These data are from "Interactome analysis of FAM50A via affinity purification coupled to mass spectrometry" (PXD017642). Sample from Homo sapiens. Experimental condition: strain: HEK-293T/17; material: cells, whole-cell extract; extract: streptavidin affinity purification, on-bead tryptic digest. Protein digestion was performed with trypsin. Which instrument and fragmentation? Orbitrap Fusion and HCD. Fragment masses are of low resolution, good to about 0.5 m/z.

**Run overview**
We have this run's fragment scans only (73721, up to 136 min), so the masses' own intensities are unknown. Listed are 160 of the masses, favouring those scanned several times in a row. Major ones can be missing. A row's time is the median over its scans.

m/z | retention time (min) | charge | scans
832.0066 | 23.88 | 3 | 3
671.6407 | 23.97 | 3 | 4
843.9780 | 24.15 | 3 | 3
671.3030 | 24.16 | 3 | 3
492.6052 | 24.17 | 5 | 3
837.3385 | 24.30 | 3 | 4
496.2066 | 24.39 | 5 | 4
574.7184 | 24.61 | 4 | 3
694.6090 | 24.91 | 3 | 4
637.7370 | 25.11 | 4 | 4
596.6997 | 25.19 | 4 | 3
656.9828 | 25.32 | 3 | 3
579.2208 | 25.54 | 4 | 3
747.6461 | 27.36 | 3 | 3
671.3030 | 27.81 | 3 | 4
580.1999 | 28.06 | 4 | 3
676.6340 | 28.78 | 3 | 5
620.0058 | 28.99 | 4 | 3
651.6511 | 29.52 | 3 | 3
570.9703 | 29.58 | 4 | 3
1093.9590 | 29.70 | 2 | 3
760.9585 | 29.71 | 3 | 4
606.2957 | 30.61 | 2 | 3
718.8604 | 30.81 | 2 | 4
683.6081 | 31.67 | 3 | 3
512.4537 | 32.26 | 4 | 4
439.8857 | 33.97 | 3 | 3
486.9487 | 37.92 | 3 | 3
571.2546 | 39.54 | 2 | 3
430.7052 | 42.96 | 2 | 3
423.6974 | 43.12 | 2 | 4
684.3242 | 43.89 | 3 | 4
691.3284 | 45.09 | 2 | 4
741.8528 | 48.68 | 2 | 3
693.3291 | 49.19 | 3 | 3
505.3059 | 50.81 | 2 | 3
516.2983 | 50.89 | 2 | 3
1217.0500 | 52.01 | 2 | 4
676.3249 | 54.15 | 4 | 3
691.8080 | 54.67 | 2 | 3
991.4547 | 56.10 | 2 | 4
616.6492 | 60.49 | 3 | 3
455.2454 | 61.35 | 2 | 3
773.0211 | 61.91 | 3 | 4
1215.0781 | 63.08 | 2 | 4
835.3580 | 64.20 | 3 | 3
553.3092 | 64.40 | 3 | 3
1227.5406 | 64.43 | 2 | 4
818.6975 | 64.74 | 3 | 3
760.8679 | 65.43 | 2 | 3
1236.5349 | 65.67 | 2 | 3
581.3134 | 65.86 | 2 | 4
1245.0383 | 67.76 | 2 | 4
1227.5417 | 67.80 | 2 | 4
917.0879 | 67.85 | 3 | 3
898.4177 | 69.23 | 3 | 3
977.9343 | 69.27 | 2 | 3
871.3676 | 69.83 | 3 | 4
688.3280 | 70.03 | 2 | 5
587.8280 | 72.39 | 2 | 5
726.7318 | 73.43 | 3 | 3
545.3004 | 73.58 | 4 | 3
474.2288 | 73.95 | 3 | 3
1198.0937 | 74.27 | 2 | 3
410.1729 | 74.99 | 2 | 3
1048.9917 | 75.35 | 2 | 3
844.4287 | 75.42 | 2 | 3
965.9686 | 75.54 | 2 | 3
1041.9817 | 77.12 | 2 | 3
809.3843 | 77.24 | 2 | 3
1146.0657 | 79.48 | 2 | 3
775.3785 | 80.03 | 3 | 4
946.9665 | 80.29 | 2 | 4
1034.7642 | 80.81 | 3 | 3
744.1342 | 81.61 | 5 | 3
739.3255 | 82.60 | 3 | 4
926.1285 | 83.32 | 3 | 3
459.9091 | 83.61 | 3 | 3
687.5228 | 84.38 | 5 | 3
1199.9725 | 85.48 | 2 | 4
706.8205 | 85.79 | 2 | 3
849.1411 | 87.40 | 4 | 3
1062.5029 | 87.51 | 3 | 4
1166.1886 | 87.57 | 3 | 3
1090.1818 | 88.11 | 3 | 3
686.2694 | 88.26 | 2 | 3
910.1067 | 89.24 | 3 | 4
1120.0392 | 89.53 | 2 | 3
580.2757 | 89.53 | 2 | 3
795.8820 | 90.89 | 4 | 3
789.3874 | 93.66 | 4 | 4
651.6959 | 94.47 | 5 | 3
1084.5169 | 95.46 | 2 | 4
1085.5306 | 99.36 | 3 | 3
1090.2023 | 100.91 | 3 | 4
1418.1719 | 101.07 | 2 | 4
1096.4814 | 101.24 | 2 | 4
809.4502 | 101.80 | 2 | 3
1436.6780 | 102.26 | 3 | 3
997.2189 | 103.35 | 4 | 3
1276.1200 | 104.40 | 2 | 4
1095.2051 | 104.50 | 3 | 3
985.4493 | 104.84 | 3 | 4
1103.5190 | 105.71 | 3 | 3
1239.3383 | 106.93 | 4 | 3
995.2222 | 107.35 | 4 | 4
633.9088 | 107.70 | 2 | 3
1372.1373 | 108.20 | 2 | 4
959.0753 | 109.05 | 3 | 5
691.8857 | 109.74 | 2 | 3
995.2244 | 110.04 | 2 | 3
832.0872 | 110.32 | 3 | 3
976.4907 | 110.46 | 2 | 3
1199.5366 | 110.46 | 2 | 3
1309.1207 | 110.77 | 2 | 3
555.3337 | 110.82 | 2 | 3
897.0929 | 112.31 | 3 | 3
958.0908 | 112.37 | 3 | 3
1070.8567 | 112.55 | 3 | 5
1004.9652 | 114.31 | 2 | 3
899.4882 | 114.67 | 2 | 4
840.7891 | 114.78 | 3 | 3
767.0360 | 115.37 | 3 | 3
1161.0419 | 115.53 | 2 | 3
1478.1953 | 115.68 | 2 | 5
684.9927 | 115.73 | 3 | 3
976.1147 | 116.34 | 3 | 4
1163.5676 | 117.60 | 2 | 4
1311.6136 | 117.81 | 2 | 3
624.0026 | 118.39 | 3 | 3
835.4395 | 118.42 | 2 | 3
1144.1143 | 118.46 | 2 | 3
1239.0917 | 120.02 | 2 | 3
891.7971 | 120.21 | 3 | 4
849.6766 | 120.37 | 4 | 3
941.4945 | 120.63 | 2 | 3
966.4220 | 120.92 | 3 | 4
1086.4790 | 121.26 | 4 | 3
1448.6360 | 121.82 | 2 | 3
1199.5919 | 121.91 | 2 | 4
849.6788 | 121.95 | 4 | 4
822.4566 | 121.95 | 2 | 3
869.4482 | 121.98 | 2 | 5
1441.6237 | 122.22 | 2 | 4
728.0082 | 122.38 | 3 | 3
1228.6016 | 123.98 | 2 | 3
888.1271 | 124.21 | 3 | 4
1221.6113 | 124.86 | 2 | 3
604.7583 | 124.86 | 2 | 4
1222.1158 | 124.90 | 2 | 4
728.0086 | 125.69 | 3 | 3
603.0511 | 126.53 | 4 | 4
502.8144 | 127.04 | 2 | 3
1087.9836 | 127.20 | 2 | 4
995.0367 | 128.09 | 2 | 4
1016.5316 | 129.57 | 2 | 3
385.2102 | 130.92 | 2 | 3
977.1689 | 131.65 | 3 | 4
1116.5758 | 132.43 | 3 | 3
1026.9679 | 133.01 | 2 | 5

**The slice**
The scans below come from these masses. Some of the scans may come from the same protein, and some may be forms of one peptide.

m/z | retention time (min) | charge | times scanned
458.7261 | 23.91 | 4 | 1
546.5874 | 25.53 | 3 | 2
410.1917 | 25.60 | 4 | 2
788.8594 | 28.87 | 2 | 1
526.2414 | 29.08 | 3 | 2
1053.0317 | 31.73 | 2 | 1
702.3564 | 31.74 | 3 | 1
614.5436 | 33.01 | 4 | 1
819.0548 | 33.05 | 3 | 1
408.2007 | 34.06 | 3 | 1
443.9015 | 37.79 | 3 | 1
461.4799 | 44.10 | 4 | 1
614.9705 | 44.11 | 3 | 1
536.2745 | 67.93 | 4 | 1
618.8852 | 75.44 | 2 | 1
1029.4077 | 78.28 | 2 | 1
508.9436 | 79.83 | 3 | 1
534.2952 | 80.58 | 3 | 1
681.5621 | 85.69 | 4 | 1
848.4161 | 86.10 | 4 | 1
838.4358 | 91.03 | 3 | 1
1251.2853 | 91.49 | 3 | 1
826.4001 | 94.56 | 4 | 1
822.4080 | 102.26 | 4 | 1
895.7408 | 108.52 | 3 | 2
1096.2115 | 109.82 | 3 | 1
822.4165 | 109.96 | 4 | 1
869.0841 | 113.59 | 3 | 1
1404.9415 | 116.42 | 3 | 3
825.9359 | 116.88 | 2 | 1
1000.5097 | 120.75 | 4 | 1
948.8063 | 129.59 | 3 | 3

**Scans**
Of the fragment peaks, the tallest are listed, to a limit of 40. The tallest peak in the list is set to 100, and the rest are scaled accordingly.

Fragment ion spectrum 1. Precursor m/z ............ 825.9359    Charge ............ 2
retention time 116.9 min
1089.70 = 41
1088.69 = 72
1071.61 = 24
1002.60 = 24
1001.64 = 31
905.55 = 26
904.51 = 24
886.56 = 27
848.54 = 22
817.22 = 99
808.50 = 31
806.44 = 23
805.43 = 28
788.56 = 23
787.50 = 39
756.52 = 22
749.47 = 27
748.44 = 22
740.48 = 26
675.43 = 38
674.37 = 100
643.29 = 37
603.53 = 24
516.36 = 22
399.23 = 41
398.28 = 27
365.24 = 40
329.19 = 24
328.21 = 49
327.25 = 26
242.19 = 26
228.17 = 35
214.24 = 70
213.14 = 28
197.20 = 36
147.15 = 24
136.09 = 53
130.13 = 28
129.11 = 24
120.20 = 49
Candidate: QICAFSDVLPVLSMK
Confidence: high, 90%
Peak identities: [(674.37, "y6"), (817.22, "precursor-H2O++"), (1088.69, "y10"), (214.24, "a2"), (120.20, "immonium F"), (328.21, "b3-NH3"), (399.23, "b4-NH3"), (1089.70, "y10 13C"), (365.24, "y3"), (787.50, "y7"), (675.43, "y6 13C"), (1001.64, "y9"), (130.13, "y1-NH3"), (886.56, "y8"), (398.28, "b4-H2O"), (242.19, "b2"), (327.25, "b3-H2O"), (147.15, "y1"), (129.11, "y1-H2O"), (1002.60, "y9 13C"), (1071.61, "y10-NH3"), (788.56, "y7 13C")]

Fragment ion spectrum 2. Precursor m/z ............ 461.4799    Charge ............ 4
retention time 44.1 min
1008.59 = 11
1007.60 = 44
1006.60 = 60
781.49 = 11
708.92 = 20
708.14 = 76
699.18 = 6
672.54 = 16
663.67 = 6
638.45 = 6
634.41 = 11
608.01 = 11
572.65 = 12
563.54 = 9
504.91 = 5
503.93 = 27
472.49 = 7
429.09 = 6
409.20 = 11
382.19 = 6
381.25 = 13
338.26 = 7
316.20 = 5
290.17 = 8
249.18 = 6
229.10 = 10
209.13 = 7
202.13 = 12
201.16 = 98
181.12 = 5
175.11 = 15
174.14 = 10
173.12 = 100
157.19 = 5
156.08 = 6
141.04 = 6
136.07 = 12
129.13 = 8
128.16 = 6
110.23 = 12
Candidate: SLDIAEAHPQFSKEDR
Confidence: very high, 99%
Peak identities: [(173.12, "a2"), (201.16, "b2"), (708.14, "y12++"), (1006.60, "y8"), (1007.60, "y8 13C"), (503.93, "y8++"), (672.54, "y11++"), (175.11, "y1"), (572.65, "y9++"), (110.23, "immonium H"), (608.01, "y10++"), (634.41, "y5"), (781.49, "y6"), (563.54, "y9-H2O++"), (290.17, "y2"), (316.20, "b3")]

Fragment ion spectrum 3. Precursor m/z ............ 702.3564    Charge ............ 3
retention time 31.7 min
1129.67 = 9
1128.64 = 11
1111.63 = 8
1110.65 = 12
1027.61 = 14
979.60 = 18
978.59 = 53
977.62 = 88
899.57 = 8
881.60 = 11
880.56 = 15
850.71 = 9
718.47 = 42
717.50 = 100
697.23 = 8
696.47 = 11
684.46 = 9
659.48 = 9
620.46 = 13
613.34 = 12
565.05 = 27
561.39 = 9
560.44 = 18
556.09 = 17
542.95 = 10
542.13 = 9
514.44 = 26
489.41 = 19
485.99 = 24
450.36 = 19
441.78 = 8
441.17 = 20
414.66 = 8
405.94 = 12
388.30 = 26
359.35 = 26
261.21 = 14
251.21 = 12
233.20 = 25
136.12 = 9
Candidate: LHHPAQGSAAGTPYPSSASLR
Confidence: very high, 99%
Peak identities: [(717.50, "y7"), (977.62, "y9"), (978.59, "y9 13C"), (718.47, "y7 13C"), (565.05, "b12++"), (514.44, "b11++"), (359.35, "y7++"), (388.30, "b3"), (233.20, "b2-H2O"), (485.99, "b10++"), (489.41, "y9++"), (450.36, "b9++"), (556.09, "b12-H2O++"), (880.56, "y8"), (1027.61, "b11"), (620.46, "y6"), (251.21, "b2"), (613.34, "b13++ or y19-H2O+++"), (1110.65, "b12-H2O"), (696.47, "precursor-H2O+++"), (1128.64, "b12"), (881.60, "y8 13C"), (850.71, "y18-H2O++"), (1129.67, "b12 13C"), (136.12, "immonium Y"), (684.46, "b6"), (1111.63, "b12-H2O 13C"), (899.57, "b9")]

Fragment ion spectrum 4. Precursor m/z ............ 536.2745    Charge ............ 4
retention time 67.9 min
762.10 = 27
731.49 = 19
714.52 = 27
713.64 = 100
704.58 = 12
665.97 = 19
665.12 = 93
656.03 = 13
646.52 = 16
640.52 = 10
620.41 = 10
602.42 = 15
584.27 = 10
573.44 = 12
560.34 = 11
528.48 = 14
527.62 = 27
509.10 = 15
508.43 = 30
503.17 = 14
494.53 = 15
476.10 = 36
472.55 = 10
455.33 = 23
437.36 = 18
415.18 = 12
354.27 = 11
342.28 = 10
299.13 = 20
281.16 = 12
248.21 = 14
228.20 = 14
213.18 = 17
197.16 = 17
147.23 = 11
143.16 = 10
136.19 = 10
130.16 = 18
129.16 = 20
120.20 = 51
Candidate: ELETFPPPEDLHDKFVTK
Confidence: high, 90%
Peak identities: [(713.64, "y12++"), (665.12, "y11++"), (120.20, "immonium F"), (476.10, "y12+++"), (508.43, "y13+++"), (762.10, "y13++"), (129.16, "y1-H2O"), (494.53, "y8++ or y4"), (248.21, "y2"), (147.23, "y1"), (620.41, "b5")]

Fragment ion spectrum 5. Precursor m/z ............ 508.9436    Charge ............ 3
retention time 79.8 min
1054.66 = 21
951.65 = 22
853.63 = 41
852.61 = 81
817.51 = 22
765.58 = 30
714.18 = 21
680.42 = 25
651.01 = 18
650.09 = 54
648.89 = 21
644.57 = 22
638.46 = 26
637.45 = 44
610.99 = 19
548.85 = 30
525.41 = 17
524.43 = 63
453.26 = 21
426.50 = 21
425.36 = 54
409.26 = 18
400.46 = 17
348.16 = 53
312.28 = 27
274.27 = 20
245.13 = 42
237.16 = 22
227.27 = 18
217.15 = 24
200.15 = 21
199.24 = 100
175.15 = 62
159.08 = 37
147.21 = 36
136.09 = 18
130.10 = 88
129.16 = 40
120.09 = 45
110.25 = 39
Candidate: LIDECVSQIVLHR
Confidence: high, 90%
Peak identities: [(199.24, "a2"), (852.61, "y7"), (524.43, "y4"), (175.15, "y1"), (425.36, "y3"), (650.09, "y11++"), (637.45, "y5"), (853.63, "y7 13C"), (110.25, "immonium H"), (765.58, "y6"), (312.28, "y2"), (951.65, "y8"), (1054.66, "y9"), (453.26, "b4-H2O"), (426.50, "y3 13C"), (227.27, "b2"), (525.41, "y4 13C")]

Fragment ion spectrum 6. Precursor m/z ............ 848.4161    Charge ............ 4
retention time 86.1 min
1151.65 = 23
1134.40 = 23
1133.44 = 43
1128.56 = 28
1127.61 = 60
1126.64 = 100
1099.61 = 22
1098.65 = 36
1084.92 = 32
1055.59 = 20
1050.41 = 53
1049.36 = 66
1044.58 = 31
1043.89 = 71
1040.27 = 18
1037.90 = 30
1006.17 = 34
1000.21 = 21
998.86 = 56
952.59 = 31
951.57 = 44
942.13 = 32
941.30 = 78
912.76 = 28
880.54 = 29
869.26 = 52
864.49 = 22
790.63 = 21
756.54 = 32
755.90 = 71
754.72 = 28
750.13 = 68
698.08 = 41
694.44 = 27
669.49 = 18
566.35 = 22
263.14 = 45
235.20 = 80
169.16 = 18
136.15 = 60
Candidate: YVLTGRYDSAPATDGSGTALGWTVAWKNNYR
Confidence: very high, 99%
Peak identities: [(1126.64, "b10"), (235.20, "a2"), (941.30, "y17++"), (755.90, "b14++ or y21+++"), (1043.89, "y29+++"), (1049.36, "y19++"), (136.15, "immonium Y"), (1127.61, "b10 13C"), (998.86, "y18++ or b20++"), (869.26, "y15++"), (263.14, "b2"), (951.57, "y7"), (1133.44, "y21++"), (698.08, "y11++"), (1006.17, "y28+++"), (1084.92, "y20++"), (952.59, "y7 13C"), (1037.90, "y29-H2O+++ or y29-NH3+++"), (880.54, "y6"), (754.72, "y12++"), (912.76, "y16++"), (694.44, "y5"), (1151.65, "y9"), (566.35, "y4"), (1000.21, "y28-H2O+++ or y28-NH3+++"), (1055.59, "b9"), (669.49, "y10++"), (1040.27, "y19-H2O++")]

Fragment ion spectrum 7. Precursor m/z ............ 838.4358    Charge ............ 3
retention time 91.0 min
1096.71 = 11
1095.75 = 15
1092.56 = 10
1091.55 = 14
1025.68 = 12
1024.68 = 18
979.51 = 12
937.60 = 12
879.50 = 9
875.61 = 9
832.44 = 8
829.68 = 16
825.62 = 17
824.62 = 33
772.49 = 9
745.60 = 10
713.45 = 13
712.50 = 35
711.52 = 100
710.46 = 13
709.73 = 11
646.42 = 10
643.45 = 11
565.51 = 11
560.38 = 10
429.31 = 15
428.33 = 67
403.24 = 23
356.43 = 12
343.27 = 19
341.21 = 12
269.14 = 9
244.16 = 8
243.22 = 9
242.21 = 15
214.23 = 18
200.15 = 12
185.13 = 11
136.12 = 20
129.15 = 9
Candidate: VIQNSTECTDAQQASLLPSVPALK
Confidence: high, 90%
Peak identities: [(711.52, "y7"), (428.33, "y4"), (712.50, "y7 13C"), (824.62, "y8"), (1024.68, "y10"), (825.62, "y8 13C"), (429.31, "y4 13C"), (1095.75, "y11"), (242.21, "y2-H2O"), (1091.55, "b10"), (1025.68, "y10 13C"), (341.21, "b3"), (356.43, "y7++"), (937.60, "y9"), (709.73, "b13++"), (1096.71, "y11 13C"), (643.45, "b6"), (185.13, "a2"), (745.60, "b14++"), (1092.56, "b10 13C"), (772.49, "b7"), (129.15, "y1-H2O"), (832.44, "precursor-H2O+++")]

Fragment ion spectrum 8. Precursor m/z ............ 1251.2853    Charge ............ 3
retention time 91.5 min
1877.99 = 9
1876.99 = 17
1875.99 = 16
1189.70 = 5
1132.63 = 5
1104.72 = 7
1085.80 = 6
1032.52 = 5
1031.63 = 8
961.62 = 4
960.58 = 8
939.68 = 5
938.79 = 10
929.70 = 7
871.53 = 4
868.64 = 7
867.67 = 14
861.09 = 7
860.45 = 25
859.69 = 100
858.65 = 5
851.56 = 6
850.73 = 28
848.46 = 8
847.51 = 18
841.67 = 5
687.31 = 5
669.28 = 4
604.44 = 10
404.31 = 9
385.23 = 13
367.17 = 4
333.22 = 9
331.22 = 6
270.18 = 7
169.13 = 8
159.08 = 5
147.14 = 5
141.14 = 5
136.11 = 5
Candidate: no confident match

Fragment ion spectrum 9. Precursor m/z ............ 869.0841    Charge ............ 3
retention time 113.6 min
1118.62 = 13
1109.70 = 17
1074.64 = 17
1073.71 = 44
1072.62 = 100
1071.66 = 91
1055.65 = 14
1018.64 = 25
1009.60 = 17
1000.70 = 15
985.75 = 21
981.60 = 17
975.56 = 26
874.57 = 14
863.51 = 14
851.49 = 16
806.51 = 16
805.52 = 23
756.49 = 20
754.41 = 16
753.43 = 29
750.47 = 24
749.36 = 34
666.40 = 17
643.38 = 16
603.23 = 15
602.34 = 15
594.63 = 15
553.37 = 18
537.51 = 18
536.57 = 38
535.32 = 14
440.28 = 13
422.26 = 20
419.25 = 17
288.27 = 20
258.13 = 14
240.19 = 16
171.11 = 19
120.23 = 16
Candidate: no peptide assigned

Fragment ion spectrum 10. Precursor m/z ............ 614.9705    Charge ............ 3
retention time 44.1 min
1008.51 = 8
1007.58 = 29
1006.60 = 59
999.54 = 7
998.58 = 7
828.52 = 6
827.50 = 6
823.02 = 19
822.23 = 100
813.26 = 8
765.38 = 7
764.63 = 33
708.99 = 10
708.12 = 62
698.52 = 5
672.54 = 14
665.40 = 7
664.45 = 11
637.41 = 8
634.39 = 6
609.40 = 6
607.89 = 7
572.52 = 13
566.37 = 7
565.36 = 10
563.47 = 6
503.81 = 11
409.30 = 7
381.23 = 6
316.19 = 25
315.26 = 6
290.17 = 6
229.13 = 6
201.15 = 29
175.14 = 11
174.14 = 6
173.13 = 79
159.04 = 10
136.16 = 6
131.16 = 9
The same neutral mass as scan 2, in a different charge state and at about the same time. Recurring here: that scan's y2, y5, y8, y8++, y9++, y10++, y11++ and y12++.
Candidate: SLDIAEAHPQFSKEDR
Confidence: very high, 99%
Peak identities: [(822.23, "y14++"), (173.13, "a2"), (708.12, "y12++"), (1006.60, "y8"), (764.63, "y13++"), (1007.58, "y8 13C"), (201.15, "b2"), (316.19, "b3"), (672.54, "y11++"), (572.52, "y9++"), (175.14, "y1"), (503.81, "y8++"), (607.89, "y10++"), (290.17, "y2"), (634.39, "y5"), (563.47, "y9-H2O++")]

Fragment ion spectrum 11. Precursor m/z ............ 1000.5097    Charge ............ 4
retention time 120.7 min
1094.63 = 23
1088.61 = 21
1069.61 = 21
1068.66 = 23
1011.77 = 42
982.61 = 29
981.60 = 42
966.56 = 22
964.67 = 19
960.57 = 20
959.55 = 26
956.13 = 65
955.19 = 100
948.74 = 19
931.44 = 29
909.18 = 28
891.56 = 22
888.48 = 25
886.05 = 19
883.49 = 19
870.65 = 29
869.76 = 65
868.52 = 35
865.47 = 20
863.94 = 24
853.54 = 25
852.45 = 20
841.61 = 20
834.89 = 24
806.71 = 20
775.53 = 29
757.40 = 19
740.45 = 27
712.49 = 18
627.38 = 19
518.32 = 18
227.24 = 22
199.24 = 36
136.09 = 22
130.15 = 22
Candidate: IIPTLEEGLQLPSPTATSQLPLESDAVECLNYQHYK selected as M+1
Confidence: high, 90%
Peak identities: [(955.19, "y16++"), (869.76, "y23+++"), (1011.77, "y27+++ or y17++"), (199.24, "a2"), (931.44, "y25+++"), (853.54, "b8"), (1094.63, "b10"), (1068.66, "y8 or y29+++"), (130.15, "y1-NH3"), (227.24, "b2"), (136.09, "immonium Y"), (966.56, "b9"), (852.45, "y6")]

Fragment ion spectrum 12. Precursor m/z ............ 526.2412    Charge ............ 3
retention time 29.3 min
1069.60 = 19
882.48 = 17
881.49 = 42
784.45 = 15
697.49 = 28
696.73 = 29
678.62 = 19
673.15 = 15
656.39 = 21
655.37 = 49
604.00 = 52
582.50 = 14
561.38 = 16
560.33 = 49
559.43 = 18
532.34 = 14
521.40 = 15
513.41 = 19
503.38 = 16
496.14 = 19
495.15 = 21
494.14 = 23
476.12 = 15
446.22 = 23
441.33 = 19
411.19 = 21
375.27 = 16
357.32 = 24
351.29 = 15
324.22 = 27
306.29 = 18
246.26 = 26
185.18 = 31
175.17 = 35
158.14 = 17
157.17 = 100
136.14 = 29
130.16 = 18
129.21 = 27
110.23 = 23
Candidate: AISVHSTPEGCSSACK
Confidence: high, 90%
Peak identities: [(157.17, "a2"), (604.00, "y12++"), (655.37, "y7"), (881.49, "y9"), (185.18, "b2"), (696.73, "y14++ or b7"), (129.21, "y1-H2O"), (110.23, "immonium H"), (656.39, "y7 13C"), (441.33, "y9++"), (1069.60, "y11"), (882.48, "y9 13C"), (784.45, "y8")]

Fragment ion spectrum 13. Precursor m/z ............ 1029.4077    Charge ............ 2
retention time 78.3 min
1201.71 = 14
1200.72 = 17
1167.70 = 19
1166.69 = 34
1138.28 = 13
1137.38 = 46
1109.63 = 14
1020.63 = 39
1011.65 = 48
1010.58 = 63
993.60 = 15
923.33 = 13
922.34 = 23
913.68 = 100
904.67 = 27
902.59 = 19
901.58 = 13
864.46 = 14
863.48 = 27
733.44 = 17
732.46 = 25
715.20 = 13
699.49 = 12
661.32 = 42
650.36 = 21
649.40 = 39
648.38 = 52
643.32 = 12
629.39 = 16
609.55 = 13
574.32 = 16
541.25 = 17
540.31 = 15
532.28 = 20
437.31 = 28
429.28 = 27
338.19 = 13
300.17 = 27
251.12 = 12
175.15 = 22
Candidate: ECPSDECGAGVFMASHFDR
Confidence: high, 90%
Peak identities: [(913.68, "y17++"), (1010.58, "y8"), (1011.65, "y8 13C"), (661.32, "b6 or y5"), (1020.63, "precursor-H2O++"), (1166.69, "y10"), (437.31, "y3"), (904.67, "y17-H2O++"), (863.48, "y7"), (732.46, "y6"), (175.15, "y1"), (532.28, "b5"), (1167.70, "y10 13C"), (574.32, "y4"), (993.60, "y8-NH3"), (1109.63, "y9"), (864.46, "y7 13C"), (643.32, "b6-H2O"), (699.49, "y13++")]

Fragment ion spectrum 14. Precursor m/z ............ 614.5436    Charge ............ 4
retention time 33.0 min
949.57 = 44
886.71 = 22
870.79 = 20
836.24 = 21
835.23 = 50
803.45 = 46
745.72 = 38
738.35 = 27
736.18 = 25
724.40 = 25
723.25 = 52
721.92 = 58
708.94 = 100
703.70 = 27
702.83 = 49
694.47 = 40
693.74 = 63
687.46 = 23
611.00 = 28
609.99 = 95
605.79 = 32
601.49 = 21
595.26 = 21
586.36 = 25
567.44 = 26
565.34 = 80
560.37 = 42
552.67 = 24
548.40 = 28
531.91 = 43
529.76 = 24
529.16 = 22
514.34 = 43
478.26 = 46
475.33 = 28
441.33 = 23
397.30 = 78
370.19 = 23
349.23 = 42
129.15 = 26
Candidate: ENSGAAEKPVTIHATPEGTSEACR
Confidence: high, 90%
Peak identities: [(565.34, "y5"), (723.25, "y7"), (835.23, "y16++"), (478.26, "y4"), (949.57, "y9"), (349.23, "y3"), (694.47, "b14-H2O++"), (475.33, "y9++"), (738.35, "y22+++"), (724.40, "y7 13C"), (441.33, "b5-H2O"), (370.19, "b4-H2O"), (886.71, "b18-H2O++")]

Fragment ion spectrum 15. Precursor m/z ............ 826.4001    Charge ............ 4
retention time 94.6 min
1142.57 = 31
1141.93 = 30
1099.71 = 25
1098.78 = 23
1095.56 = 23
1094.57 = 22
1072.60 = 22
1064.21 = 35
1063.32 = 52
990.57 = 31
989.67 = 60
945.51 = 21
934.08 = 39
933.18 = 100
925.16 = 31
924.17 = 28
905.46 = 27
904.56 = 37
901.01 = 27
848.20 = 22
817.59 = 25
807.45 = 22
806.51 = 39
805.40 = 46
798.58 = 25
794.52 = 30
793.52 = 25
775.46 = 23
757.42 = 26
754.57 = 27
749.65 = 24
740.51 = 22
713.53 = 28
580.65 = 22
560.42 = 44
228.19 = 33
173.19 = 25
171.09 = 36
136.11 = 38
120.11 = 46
Candidate: VATDASFTVQSAFLGNSVLGHLENM[+15.9949]HPDNSK
Confidence: high, 90%
Peak identities: [(933.18, "y17++"), (989.67, "y18++"), (1063.32, "y19++"), (120.11, "immonium F"), (805.40, "b16++"), (560.42, "y5"), (904.56, "y16++"), (171.09, "b2"), (1141.93, "y21++"), (924.17, "y17-H2O++"), (754.57, "y13++"), (793.52, "b8"), (1099.71, "b22-H2O++"), (775.46, "b8-H2O"), (1098.78, "y20++")]

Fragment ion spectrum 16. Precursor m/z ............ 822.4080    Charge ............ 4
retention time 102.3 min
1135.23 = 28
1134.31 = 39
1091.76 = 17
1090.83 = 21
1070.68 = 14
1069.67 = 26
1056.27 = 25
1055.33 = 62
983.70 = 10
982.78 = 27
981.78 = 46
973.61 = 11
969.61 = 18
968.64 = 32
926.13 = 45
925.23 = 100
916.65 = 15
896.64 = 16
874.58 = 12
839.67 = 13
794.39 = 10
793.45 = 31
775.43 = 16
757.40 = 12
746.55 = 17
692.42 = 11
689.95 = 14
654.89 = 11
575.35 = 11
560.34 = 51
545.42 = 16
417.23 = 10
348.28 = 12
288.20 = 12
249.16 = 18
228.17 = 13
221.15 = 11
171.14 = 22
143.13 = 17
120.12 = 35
Against scan 15, this peptide measures about 15.97 Da lighter. Recurring here: that scan's b2, b8 and y5. Shifted by that mass, divided by the ion's charge: scan 15's y13++ to 746.55, y16++ to 896.64, y17++ to 925.23, y18++ to 981.78, y19++ to 1055.33.
Candidate: VATDASFTVQSAFLGNSVLGHLENMHPDNSK
Confidence: high, 90%
Peak identities: [(925.23, "y17++"), (1055.33, "y19++"), (560.34, "y5"), (981.78, "y18++"), (1134.31, "y21++"), (120.12, "immonium F"), (793.45, "b8"), (171.14, "b2"), (1090.83, "y20++"), (143.13, "a2"), (746.55, "y13++"), (545.42, "b6"), (775.43, "b8-H2O"), (896.64, "y16++"), (689.95, "y12++"), (839.67, "y15++"), (348.28, "y3"), (874.58, "b9-H2O"), (654.89, "y18+++"), (692.42, "b7"), (794.39, "b8 13C")]

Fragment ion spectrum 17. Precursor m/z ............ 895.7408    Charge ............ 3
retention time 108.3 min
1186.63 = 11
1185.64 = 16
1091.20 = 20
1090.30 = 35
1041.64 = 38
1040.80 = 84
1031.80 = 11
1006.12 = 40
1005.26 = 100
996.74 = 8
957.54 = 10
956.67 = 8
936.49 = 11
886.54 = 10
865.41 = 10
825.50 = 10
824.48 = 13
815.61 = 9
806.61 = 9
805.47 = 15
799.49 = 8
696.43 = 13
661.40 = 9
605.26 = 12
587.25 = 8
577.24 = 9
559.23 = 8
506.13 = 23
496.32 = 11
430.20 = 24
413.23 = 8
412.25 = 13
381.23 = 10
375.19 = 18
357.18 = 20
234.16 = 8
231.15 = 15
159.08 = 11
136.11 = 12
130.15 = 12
Candidate: DDSGMVAPSNIFHQPMASGFVDFSK selected as M+1
Confidence: moderate, 80%
Could also be: DDSGMVAPSN[+0.9840]IFHQPMASGFVDFSK [very low, 5%]
Peak identities (first sequence): [(1005.26, "y18++"), (1040.80, "y19++"), (1090.30, "y20++"), (506.13, "b5"), (357.18, "b4-H2O"), (375.19, "b4"), (1185.64, "y11"), (231.15, "b2"), (130.15, "y1-NH3"), (605.26, "b6"), (496.32, "y4"), (1031.80, "y19-H2O++"), (1186.63, "y11 13C"), (957.54, "y9"), (381.23, "y3"), (886.54, "y8"), (234.16, "y2"), (799.49, "y7"), (587.25, "b6-H2O"), (956.67, "y17++")]

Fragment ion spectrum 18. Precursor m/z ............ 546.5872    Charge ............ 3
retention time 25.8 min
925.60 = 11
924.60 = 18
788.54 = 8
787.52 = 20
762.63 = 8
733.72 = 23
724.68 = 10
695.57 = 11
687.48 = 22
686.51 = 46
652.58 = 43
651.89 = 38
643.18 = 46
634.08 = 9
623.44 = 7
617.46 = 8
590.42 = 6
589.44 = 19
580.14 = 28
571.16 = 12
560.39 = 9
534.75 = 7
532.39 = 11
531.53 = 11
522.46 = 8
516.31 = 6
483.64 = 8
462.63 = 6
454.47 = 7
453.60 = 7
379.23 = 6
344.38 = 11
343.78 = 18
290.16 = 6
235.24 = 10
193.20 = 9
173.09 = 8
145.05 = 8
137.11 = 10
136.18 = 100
Candidate: DGYGSPHHTPPYGPR
Confidence: very high, 99%
Peak identities: [(136.18, "immonium Y"), (686.51, "y6"), (643.18, "y12-H2O++"), (651.89, "y12++"), (580.14, "y10++"), (733.72, "y13++"), (687.48, "y6 13C"), (787.52, "y7"), (589.44, "y5"), (924.60, "y8"), (343.78, "y6++"), (925.60, "y8 13C"), (531.53, "y9++"), (724.68, "y13-H2O++"), (145.05, "a2"), (522.46, "y9-H2O++"), (173.09, "b2"), (788.54, "y7 13C"), (623.44, "y11++"), (590.42, "y5 13C"), (516.31, "b10-H2O++")]

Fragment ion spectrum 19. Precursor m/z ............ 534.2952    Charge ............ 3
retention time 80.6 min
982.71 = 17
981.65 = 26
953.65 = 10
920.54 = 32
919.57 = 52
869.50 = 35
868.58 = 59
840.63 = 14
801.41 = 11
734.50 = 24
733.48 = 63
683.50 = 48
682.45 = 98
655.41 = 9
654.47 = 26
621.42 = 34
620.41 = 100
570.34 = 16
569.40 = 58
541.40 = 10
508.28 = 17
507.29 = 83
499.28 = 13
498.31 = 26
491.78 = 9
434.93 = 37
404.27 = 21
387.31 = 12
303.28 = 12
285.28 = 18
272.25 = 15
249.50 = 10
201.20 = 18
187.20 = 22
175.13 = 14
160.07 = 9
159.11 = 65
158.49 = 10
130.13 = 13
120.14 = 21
Candidate: RVNQAIWLLCTGAR
Confidence: high, 90%
Peak identities: [(620.41, "y6"), (682.45, "b6"), (507.29, "y5"), (159.11, "immonium W"), (733.48, "y7"), (868.58, "b7"), (569.40, "b5"), (919.57, "y8"), (683.50, "b6 13C"), (434.93, "b7++"), (869.50, "b7 13C"), (621.42, "y6 13C"), (920.54, "y8 13C"), (654.47, "a6"), (981.65, "b8"), (498.31, "b4"), (734.50, "y7 13C"), (404.27, "y4"), (285.28, "y3-H2O or b5++"), (508.28, "y5 13C"), (982.71, "b8 13C"), (570.34, "b5 13C"), (175.13, "y1"), (303.28, "y3"), (387.31, "y4-NH3"), (541.40, "a5"), (491.78, "b8++")]

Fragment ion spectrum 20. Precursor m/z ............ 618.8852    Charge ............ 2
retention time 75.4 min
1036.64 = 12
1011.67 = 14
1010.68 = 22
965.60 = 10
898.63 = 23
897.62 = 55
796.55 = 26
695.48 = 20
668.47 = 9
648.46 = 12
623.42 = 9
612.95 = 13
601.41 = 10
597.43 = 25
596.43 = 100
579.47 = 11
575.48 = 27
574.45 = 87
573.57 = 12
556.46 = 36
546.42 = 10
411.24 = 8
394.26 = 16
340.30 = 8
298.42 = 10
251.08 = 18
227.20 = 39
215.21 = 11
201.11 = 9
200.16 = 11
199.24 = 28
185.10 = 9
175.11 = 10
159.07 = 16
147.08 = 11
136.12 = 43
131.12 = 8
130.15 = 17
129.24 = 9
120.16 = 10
Candidate: ILITTVPPNLR
Confidence: high, 95%
Peak identities: [(596.43, "y5"), (897.62, "y8"), (227.20, "b2"), (199.24, "a2"), (796.55, "y7"), (597.43, "y5 13C"), (898.63, "y8 13C"), (1010.68, "y9"), (695.48, "y6"), (1011.67, "y9 13C"), (175.11, "y1"), (623.42, "b6-H2O"), (340.30, "b3")]

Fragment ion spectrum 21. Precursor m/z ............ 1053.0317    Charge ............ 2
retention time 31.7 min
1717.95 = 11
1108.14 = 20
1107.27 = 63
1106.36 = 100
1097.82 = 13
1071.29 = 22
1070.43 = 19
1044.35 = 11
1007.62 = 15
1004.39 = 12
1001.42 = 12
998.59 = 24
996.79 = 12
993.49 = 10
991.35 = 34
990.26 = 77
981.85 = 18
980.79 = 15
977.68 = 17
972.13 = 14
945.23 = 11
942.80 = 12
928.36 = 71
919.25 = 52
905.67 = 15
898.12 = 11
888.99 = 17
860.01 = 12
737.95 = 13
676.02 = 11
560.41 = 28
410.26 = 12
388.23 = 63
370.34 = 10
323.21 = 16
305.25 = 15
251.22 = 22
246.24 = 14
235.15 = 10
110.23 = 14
Same neutral mass as scan 3, at another charge and at about the same time. Recurring here: that scan's b2, b3 and y9.
Candidate: LHHPAQGSAAGTPYPSSASLR
Confidence: low, 60%
Peak identities: [(928.36, "y19++"), (388.23, "b3"), (919.25, "y19-H2O++"), (251.22, "b2"), (977.68, "y9"), (110.23, "immonium H"), (996.79, "y20++"), (1717.95, "y18"), (1044.35, "precursor-H2O++"), (370.34, "b3-H2O")]

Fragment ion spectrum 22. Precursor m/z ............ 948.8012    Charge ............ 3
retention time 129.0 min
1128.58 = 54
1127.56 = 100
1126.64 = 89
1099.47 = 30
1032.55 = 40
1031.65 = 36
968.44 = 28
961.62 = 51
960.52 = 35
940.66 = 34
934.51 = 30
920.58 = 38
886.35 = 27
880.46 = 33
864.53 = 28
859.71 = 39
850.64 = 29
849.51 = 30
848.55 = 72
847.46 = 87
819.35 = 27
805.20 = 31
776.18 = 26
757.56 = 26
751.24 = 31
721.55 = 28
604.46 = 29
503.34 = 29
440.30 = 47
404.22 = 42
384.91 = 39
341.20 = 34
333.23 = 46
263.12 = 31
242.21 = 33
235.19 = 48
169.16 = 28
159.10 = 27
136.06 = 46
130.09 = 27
Candidate: YVLTGRYDSAPATDGSGTALGWTVAWK selected as M+1
Confidence: very low, 35%
Peak identities: [(1126.64, "b10"), (847.46, "y7"), (235.19, "a2"), (333.23, "y2"), (136.06, "immonium Y"), (404.22, "y3"), (859.71, "y17++"), (1031.65, "y9"), (960.52, "y8"), (263.12, "b2"), (503.34, "y4"), (604.46, "y5"), (968.44, "b8"), (130.09, "y1-NH3"), (819.35, "b16-NH3++ or b16-H2O++"), (159.10, "immonium W"), (886.35, "y18-NH3++ or y18-H2O++")]

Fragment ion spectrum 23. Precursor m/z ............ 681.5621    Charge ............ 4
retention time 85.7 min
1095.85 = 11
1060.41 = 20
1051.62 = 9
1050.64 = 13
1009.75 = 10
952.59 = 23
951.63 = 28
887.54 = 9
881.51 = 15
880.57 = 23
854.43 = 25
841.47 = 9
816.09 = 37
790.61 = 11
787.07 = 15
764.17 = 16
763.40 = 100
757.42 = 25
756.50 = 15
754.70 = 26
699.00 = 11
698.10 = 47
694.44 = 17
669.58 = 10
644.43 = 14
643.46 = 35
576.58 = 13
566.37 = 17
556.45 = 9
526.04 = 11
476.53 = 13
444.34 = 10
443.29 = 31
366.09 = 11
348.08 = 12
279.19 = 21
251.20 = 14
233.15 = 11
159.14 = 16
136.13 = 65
Relative to scan 6, this peptide measures about 667.42 Da lighter. The peaks in common include that scan's y4, y5, y6, y7, y10++, y11++ and y12++.
Candidate: YDSAPATDGSGTALGWTVAWKNNYR plus a sodium ion in place of a proton (+21.982 Da), site not determined
Confidence: high, 90%
Peak identities: [(763.40, "y21+++"), (136.13, "immonium Y"), (698.10, "y11++"), (816.09, "y23+++"), (951.63, "y7"), (754.70, "y12++"), (854.43, "y24+++"), (880.57, "y6"), (279.19, "b2"), (1060.41, "y19++"), (694.44, "y5"), (566.37, "y4"), (159.14, "immonium W"), (881.51, "y6 13C"), (787.07, "b16++ or y22+++"), (251.20, "a2"), (576.58, "y9++"), (1050.64, "y8"), (476.53, "y7++"), (366.09, "b3"), (1095.85, "y20++"), (526.04, "y8++"), (1009.75, "y18++"), (669.58, "y10++"), (1051.62, "y8 13C")]

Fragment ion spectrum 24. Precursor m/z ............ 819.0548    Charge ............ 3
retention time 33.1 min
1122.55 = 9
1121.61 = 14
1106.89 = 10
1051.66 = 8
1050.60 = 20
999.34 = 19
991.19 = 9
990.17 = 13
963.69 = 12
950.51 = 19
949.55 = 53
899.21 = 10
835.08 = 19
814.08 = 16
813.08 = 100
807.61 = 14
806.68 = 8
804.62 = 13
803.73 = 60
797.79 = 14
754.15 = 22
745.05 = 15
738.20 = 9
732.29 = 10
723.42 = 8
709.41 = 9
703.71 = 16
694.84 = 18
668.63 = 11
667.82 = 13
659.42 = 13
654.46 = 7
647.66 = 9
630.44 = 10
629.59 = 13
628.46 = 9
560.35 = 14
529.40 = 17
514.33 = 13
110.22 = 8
The same neutral mass as scan 14, at another charge and at about the same time. Shared peaks include that scan's y7, y9, y16++ and y22+++.
Candidate: ENSGAAEKPVTIHATPEGTSEACR
Confidence: high, 90%
Peak identities: [(813.08, "precursor-H2O+++"), (949.55, "y9"), (754.15, "b15++"), (1050.60, "y10"), (999.34, "y19++"), (835.08, "y16++"), (950.51, "y9 13C"), (703.71, "b14++"), (745.05, "b15-H2O++"), (1121.61, "y11"), (667.82, "b13++"), (659.42, "b7"), (963.69, "y18++"), (899.21, "y17++"), (1106.89, "y22++"), (709.41, "y21+++"), (1122.55, "y11 13C"), (738.20, "y22+++"), (723.42, "y7"), (1051.66, "y10 13C"), (110.22, "immonium H")]

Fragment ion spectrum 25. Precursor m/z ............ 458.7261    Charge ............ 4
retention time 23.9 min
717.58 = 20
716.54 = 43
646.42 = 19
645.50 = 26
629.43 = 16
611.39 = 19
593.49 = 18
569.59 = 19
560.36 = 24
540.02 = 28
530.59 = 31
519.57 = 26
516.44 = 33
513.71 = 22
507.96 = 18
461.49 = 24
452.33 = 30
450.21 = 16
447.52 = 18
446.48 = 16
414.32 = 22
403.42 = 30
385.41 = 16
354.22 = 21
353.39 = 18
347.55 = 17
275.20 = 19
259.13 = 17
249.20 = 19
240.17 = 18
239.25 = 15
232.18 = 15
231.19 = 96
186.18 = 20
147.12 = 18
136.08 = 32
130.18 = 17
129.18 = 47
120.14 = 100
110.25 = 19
Candidate: EFTDHQETQAELQKK
Confidence: very high, 99%
Peak identities: [(120.14, "immonium F"), (129.18, "y1-H2O"), (716.54, "y6"), (516.44, "y4"), (403.42, "y3"), (645.50, "y5"), (717.58, "y6 13C"), (249.20, "a2"), (110.25, "immonium H"), (275.20, "y2"), (147.12, "y1")]

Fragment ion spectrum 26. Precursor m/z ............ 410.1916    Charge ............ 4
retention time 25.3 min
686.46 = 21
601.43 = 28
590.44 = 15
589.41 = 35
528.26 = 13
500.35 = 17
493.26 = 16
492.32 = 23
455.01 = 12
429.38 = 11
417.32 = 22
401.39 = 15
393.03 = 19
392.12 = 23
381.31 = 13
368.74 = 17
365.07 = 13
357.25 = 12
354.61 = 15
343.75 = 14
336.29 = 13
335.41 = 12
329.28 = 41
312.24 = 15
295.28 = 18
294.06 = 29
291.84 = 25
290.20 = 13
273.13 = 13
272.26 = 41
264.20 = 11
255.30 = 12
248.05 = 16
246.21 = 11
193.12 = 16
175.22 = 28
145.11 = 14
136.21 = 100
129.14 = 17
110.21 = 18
Same neutral mass as scan 18, at another charge and at about the same time. Shared peaks include that scan's y5, y6 and y6++.
Candidate: DGYGSPHHTPPYGPR
Confidence: very high, 99%
Peak identities: [(136.21, "immonium Y"), (329.28, "y3"), (272.26, "y2"), (589.41, "y5"), (175.22, "y1"), (492.32, "y4"), (417.32, "b8-H2O++"), (686.46, "y6"), (110.21, "immonium H"), (312.24, "y3-NH3"), (590.44, "y5 13C"), (343.75, "y6++"), (145.11, "a2"), (336.29, "b3")]

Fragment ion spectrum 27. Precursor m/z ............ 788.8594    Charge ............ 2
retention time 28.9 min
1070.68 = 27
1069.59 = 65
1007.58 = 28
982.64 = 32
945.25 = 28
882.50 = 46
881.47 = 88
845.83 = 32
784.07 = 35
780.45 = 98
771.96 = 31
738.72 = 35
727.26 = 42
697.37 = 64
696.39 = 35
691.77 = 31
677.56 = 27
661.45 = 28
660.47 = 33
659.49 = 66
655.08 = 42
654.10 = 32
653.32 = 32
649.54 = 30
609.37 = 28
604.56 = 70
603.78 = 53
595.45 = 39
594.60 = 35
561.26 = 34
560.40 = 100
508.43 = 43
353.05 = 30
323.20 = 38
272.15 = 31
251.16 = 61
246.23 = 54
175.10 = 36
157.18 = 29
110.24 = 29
The same neutral mass as scan 12, in a different charge state and at about the same time. Shared peaks include that scan's y9, y11 and y12++.
Candidate: AISVHSTPEGCSSACK
Confidence: high, 90%
Peak identities: [(881.47, "y9"), (1069.59, "y11"), (603.78, "y12++"), (882.50, "y9 13C"), (508.43, "b5"), (595.45, "b6"), (696.39, "b7"), (982.64, "y10"), (653.32, "y13++"), (272.15, "b3"), (157.18, "a2"), (110.24, "immonium H"), (1070.68, "y11 13C")]

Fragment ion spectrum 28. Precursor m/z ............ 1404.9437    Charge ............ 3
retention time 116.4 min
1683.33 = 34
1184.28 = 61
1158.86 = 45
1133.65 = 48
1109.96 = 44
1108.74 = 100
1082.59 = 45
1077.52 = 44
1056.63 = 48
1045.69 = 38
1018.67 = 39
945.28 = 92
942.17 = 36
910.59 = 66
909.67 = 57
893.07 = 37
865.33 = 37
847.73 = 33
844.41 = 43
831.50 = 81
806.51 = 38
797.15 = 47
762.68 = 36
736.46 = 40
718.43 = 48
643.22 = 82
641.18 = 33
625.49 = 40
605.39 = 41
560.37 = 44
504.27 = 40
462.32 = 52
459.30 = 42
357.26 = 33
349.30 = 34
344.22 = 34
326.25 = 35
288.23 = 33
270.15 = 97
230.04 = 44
Candidate: none found

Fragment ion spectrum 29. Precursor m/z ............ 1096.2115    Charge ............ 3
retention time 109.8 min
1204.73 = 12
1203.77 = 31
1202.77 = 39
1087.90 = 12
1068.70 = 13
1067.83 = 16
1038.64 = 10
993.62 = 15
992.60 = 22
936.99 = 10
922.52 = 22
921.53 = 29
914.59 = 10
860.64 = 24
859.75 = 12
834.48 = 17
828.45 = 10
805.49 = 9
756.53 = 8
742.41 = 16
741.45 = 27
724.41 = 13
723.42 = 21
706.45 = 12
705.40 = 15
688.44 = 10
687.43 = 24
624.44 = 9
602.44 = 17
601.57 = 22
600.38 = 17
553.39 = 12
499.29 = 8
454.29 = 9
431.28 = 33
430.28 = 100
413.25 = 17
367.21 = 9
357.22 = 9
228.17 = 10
Candidate: VSTSPVGLPSIDPSGSSPSSSSAPLASFSGIPGTR
Confidence: high, 90%
Peak identities: [(430.28, "y4"), (1202.77, "y12"), (431.28, "y4 13C"), (1203.77, "y12 13C"), (921.53, "y9"), (741.45, "b8"), (687.43, "y7"), (992.60, "y10"), (922.52, "y9 13C"), (723.42, "b8-H2O"), (600.38, "y6"), (834.48, "y8"), (413.25, "y4-NH3"), (742.41, "b8 13C"), (1067.83, "y23++"), (993.62, "y10 13C"), (724.41, "b8-H2O 13C"), (553.39, "y11++ or b6-H2O"), (1038.64, "b11"), (688.44, "y7 13C"), (454.29, "b5-H2O"), (357.22, "b4-H2O")]

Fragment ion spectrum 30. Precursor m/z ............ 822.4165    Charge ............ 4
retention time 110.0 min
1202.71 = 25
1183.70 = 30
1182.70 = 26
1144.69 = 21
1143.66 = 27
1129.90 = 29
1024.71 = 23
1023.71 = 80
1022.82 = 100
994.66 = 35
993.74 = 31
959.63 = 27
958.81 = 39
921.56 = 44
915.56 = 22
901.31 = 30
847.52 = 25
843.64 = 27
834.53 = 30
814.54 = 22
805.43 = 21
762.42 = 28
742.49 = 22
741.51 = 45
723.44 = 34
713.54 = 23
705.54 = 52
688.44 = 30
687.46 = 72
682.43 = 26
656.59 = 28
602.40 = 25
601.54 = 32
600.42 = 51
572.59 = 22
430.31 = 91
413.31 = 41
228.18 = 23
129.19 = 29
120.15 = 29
The same neutral mass as scan 29, at another charge and at about the same time. Recurring here: scan 29's b8, y4, y6, y7, y8, y9 and y12.
Candidate: VSTSPVGLPSIDPSGSSPSSSSAPLASFSGIPGTR
Confidence: low, 60%
Peak identities: [(430.31, "y4"), (687.46, "y7"), (600.42, "y6"), (741.51, "b8"), (921.56, "y9"), (413.31, "y4-NH3"), (723.44, "b8-H2O"), (834.53, "y8"), (1183.70, "b26++"), (688.44, "y7 13C"), (120.15, "immonium F"), (1202.71, "y12"), (713.54, "a8"), (742.49, "b8 13C")]

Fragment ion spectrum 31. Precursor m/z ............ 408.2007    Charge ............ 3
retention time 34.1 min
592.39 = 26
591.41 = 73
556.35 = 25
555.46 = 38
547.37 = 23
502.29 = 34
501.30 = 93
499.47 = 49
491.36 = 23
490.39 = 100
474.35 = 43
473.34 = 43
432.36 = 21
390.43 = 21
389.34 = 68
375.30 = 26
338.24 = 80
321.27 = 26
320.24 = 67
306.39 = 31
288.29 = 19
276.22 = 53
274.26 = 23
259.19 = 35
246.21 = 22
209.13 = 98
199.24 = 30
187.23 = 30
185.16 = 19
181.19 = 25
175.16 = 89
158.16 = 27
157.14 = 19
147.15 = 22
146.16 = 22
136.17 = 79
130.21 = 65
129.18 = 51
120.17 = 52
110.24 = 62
Candidate: HAEYMTTLTR
Confidence: high, 90%
Could also be: EGGMAAYPVATR [very low, 5%]
Peak identities (first sequence): [(490.39, "y4"), (209.13, "b2"), (501.30, "b4"), (175.16, "y1"), (338.24, "b3"), (136.17, "immonium Y"), (591.41, "y5"), (389.34, "y3"), (320.24, "b3-H2O"), (110.24, "immonium H"), (276.22, "y2"), (502.29, "b4 13C"), (158.16, "y1-NH3"), (592.39, "y5 13C"), (181.19, "a2"), (491.36, "y4 13C"), (390.43, "y3 13C"), (157.14, "y1-H2O")]

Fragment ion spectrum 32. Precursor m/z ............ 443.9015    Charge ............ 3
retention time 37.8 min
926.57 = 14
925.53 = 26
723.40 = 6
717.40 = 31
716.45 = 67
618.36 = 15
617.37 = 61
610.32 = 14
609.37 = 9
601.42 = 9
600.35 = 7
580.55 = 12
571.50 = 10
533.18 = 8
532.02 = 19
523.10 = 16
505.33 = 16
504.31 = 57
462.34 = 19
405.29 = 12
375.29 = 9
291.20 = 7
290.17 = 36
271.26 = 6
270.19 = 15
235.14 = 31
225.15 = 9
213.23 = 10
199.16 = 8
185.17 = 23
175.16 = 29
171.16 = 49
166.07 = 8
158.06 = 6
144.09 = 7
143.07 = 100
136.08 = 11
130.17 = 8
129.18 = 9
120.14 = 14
Candidate: GIPHSQTFSSIR
Confidence: very high, 99%
Peak identities: [(143.07, "a2"), (171.16, "b2"), (175.16, "y1"), (925.53, "y8"), (532.02, "y9++"), (462.34, "y4"), (270.19, "y2-H2O"), (120.14, "immonium F"), (926.57, "y8 13C"), (405.29, "b4"), (580.55, "y10++"), (571.50, "y10-H2O++"), (609.37, "y5"), (375.29, "y3"), (158.06, "y1-NH3")]

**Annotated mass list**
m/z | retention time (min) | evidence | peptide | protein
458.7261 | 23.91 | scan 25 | EFTDHQETQAELQKK | DIAPH3
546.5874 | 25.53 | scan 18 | DGYGSPHHTPPYGPR | MPLKIP
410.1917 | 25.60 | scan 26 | DGYGSPHHTPPYGPR | MPLKIP
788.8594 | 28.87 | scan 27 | AISVHSTPEGCSSACK | IGF2BP1
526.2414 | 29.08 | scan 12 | AISVHSTPEGCSSACK | IGF2BP1
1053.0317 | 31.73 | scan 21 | LHHPAQGSAAGTPYPSSASLR (uncertain) | DIAPH3, if the peptide is right
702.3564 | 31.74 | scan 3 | LHHPAQGSAAGTPYPSSASLR | DIAPH3
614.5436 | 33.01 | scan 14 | ENSGAAEKPVTIHATPEGTSEACR | IGF2BP2
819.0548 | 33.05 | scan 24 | ENSGAAEKPVTIHATPEGTSEACR | IGF2BP2
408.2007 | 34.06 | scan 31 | HAEYMTTLTR | -
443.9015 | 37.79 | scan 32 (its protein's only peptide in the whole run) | GIPHSQTFSSIR | SLAIN1 (rests on one peptide)
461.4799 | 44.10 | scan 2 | SLDIAEAHPQFSKEDR | BRSK2
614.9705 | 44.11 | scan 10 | SLDIAEAHPQFSKEDR | BRSK2
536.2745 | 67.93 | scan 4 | ELETFPPPEDLHDKFVTK | DIAPH3
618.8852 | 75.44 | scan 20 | ILITTVPPNLR | ILF2
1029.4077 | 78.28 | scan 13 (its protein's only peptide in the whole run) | ECPSDECGAGVFMASHFDR | RPS27A (rests on one peptide)
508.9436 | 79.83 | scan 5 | LIDECVSQIVLHR | DIAPH3
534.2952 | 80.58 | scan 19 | RVNQAIWLLCTGAR | RPS5
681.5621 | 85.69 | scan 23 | YDSAPATDGSGTALGWTVAWKNNYR and a sodium ion in place of a proton (+21.982 Da), position not fixed by the fragments | Streptavidin (P22629) of Streptomyces avidinii, a contaminant
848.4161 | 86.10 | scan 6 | YVLTGRYDSAPATDGSGTALGWTVAWKNNYR | Streptavidin (P22629) of Streptomyces avidinii, a contaminant
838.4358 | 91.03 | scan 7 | VIQNSTECTDAQQASLLPSVPALK | a variant or close relative of ANKHD1
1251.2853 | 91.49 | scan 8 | unknown | -
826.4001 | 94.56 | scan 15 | VATDASFTVQSAFLGNSVLGHLENM[+15.9949]HPDNSK | ANKHD1
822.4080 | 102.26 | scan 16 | VATDASFTVQSAFLGNSVLGHLENMHPDNSK | ANKHD1
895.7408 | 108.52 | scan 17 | DDSGMVAPSNIFHQPMASGFVDFSK selected as M+1 (modification uncertain) | ANKHD1
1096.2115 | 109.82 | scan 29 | VSTSPVGLPSIDPSGSSPSSSSAPLASFSGIPGTR | ANKHD1
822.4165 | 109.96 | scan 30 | VSTSPVGLPSIDPSGSSPSSSSAPLASFSGIPGTR (uncertain) | ANKHD1, if the peptide is right
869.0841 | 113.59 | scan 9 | unknown | -
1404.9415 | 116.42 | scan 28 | unknown | -
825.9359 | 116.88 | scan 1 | QICAFSDVLPVLSMK | AAR2
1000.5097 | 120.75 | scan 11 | IIPTLEEGLQLPSPTATSQLPLESDAVECLNYQHYK selected as M+1 | HNRNPK
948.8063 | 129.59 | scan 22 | YVLTGRYDSAPATDGSGTALGWTVAWK selected as M+1 (only a guess) | Streptavidin (P22629) of Streptomyces avidinii, a contaminant, if the peptide is right

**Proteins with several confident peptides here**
- Scans 3, 4, 5 and 25: 4 peptides of Protein diaphanous homolog 3 (DIAPH3, Q9NSV4). These scans cover residues 8-28, 460-472, 519-533 and 935-952 of its 1193 residues. Scan 21 may belong here too.
- Scans 6 and 23: 2 peptides of Streptavidin (P22629, Streptomyces avidinii), a common contaminant. These scans cover residues 78-108 of its 183 residues. Scan 22 may belong here too.
- Scans 7, 15, 16, 17 and 29: 4 peptides of Ankyrin repeat and KH domain-containing protein 1 (ANKHD1, Q8IWZ3) or of its close relatives. Scan 30 may belong here too.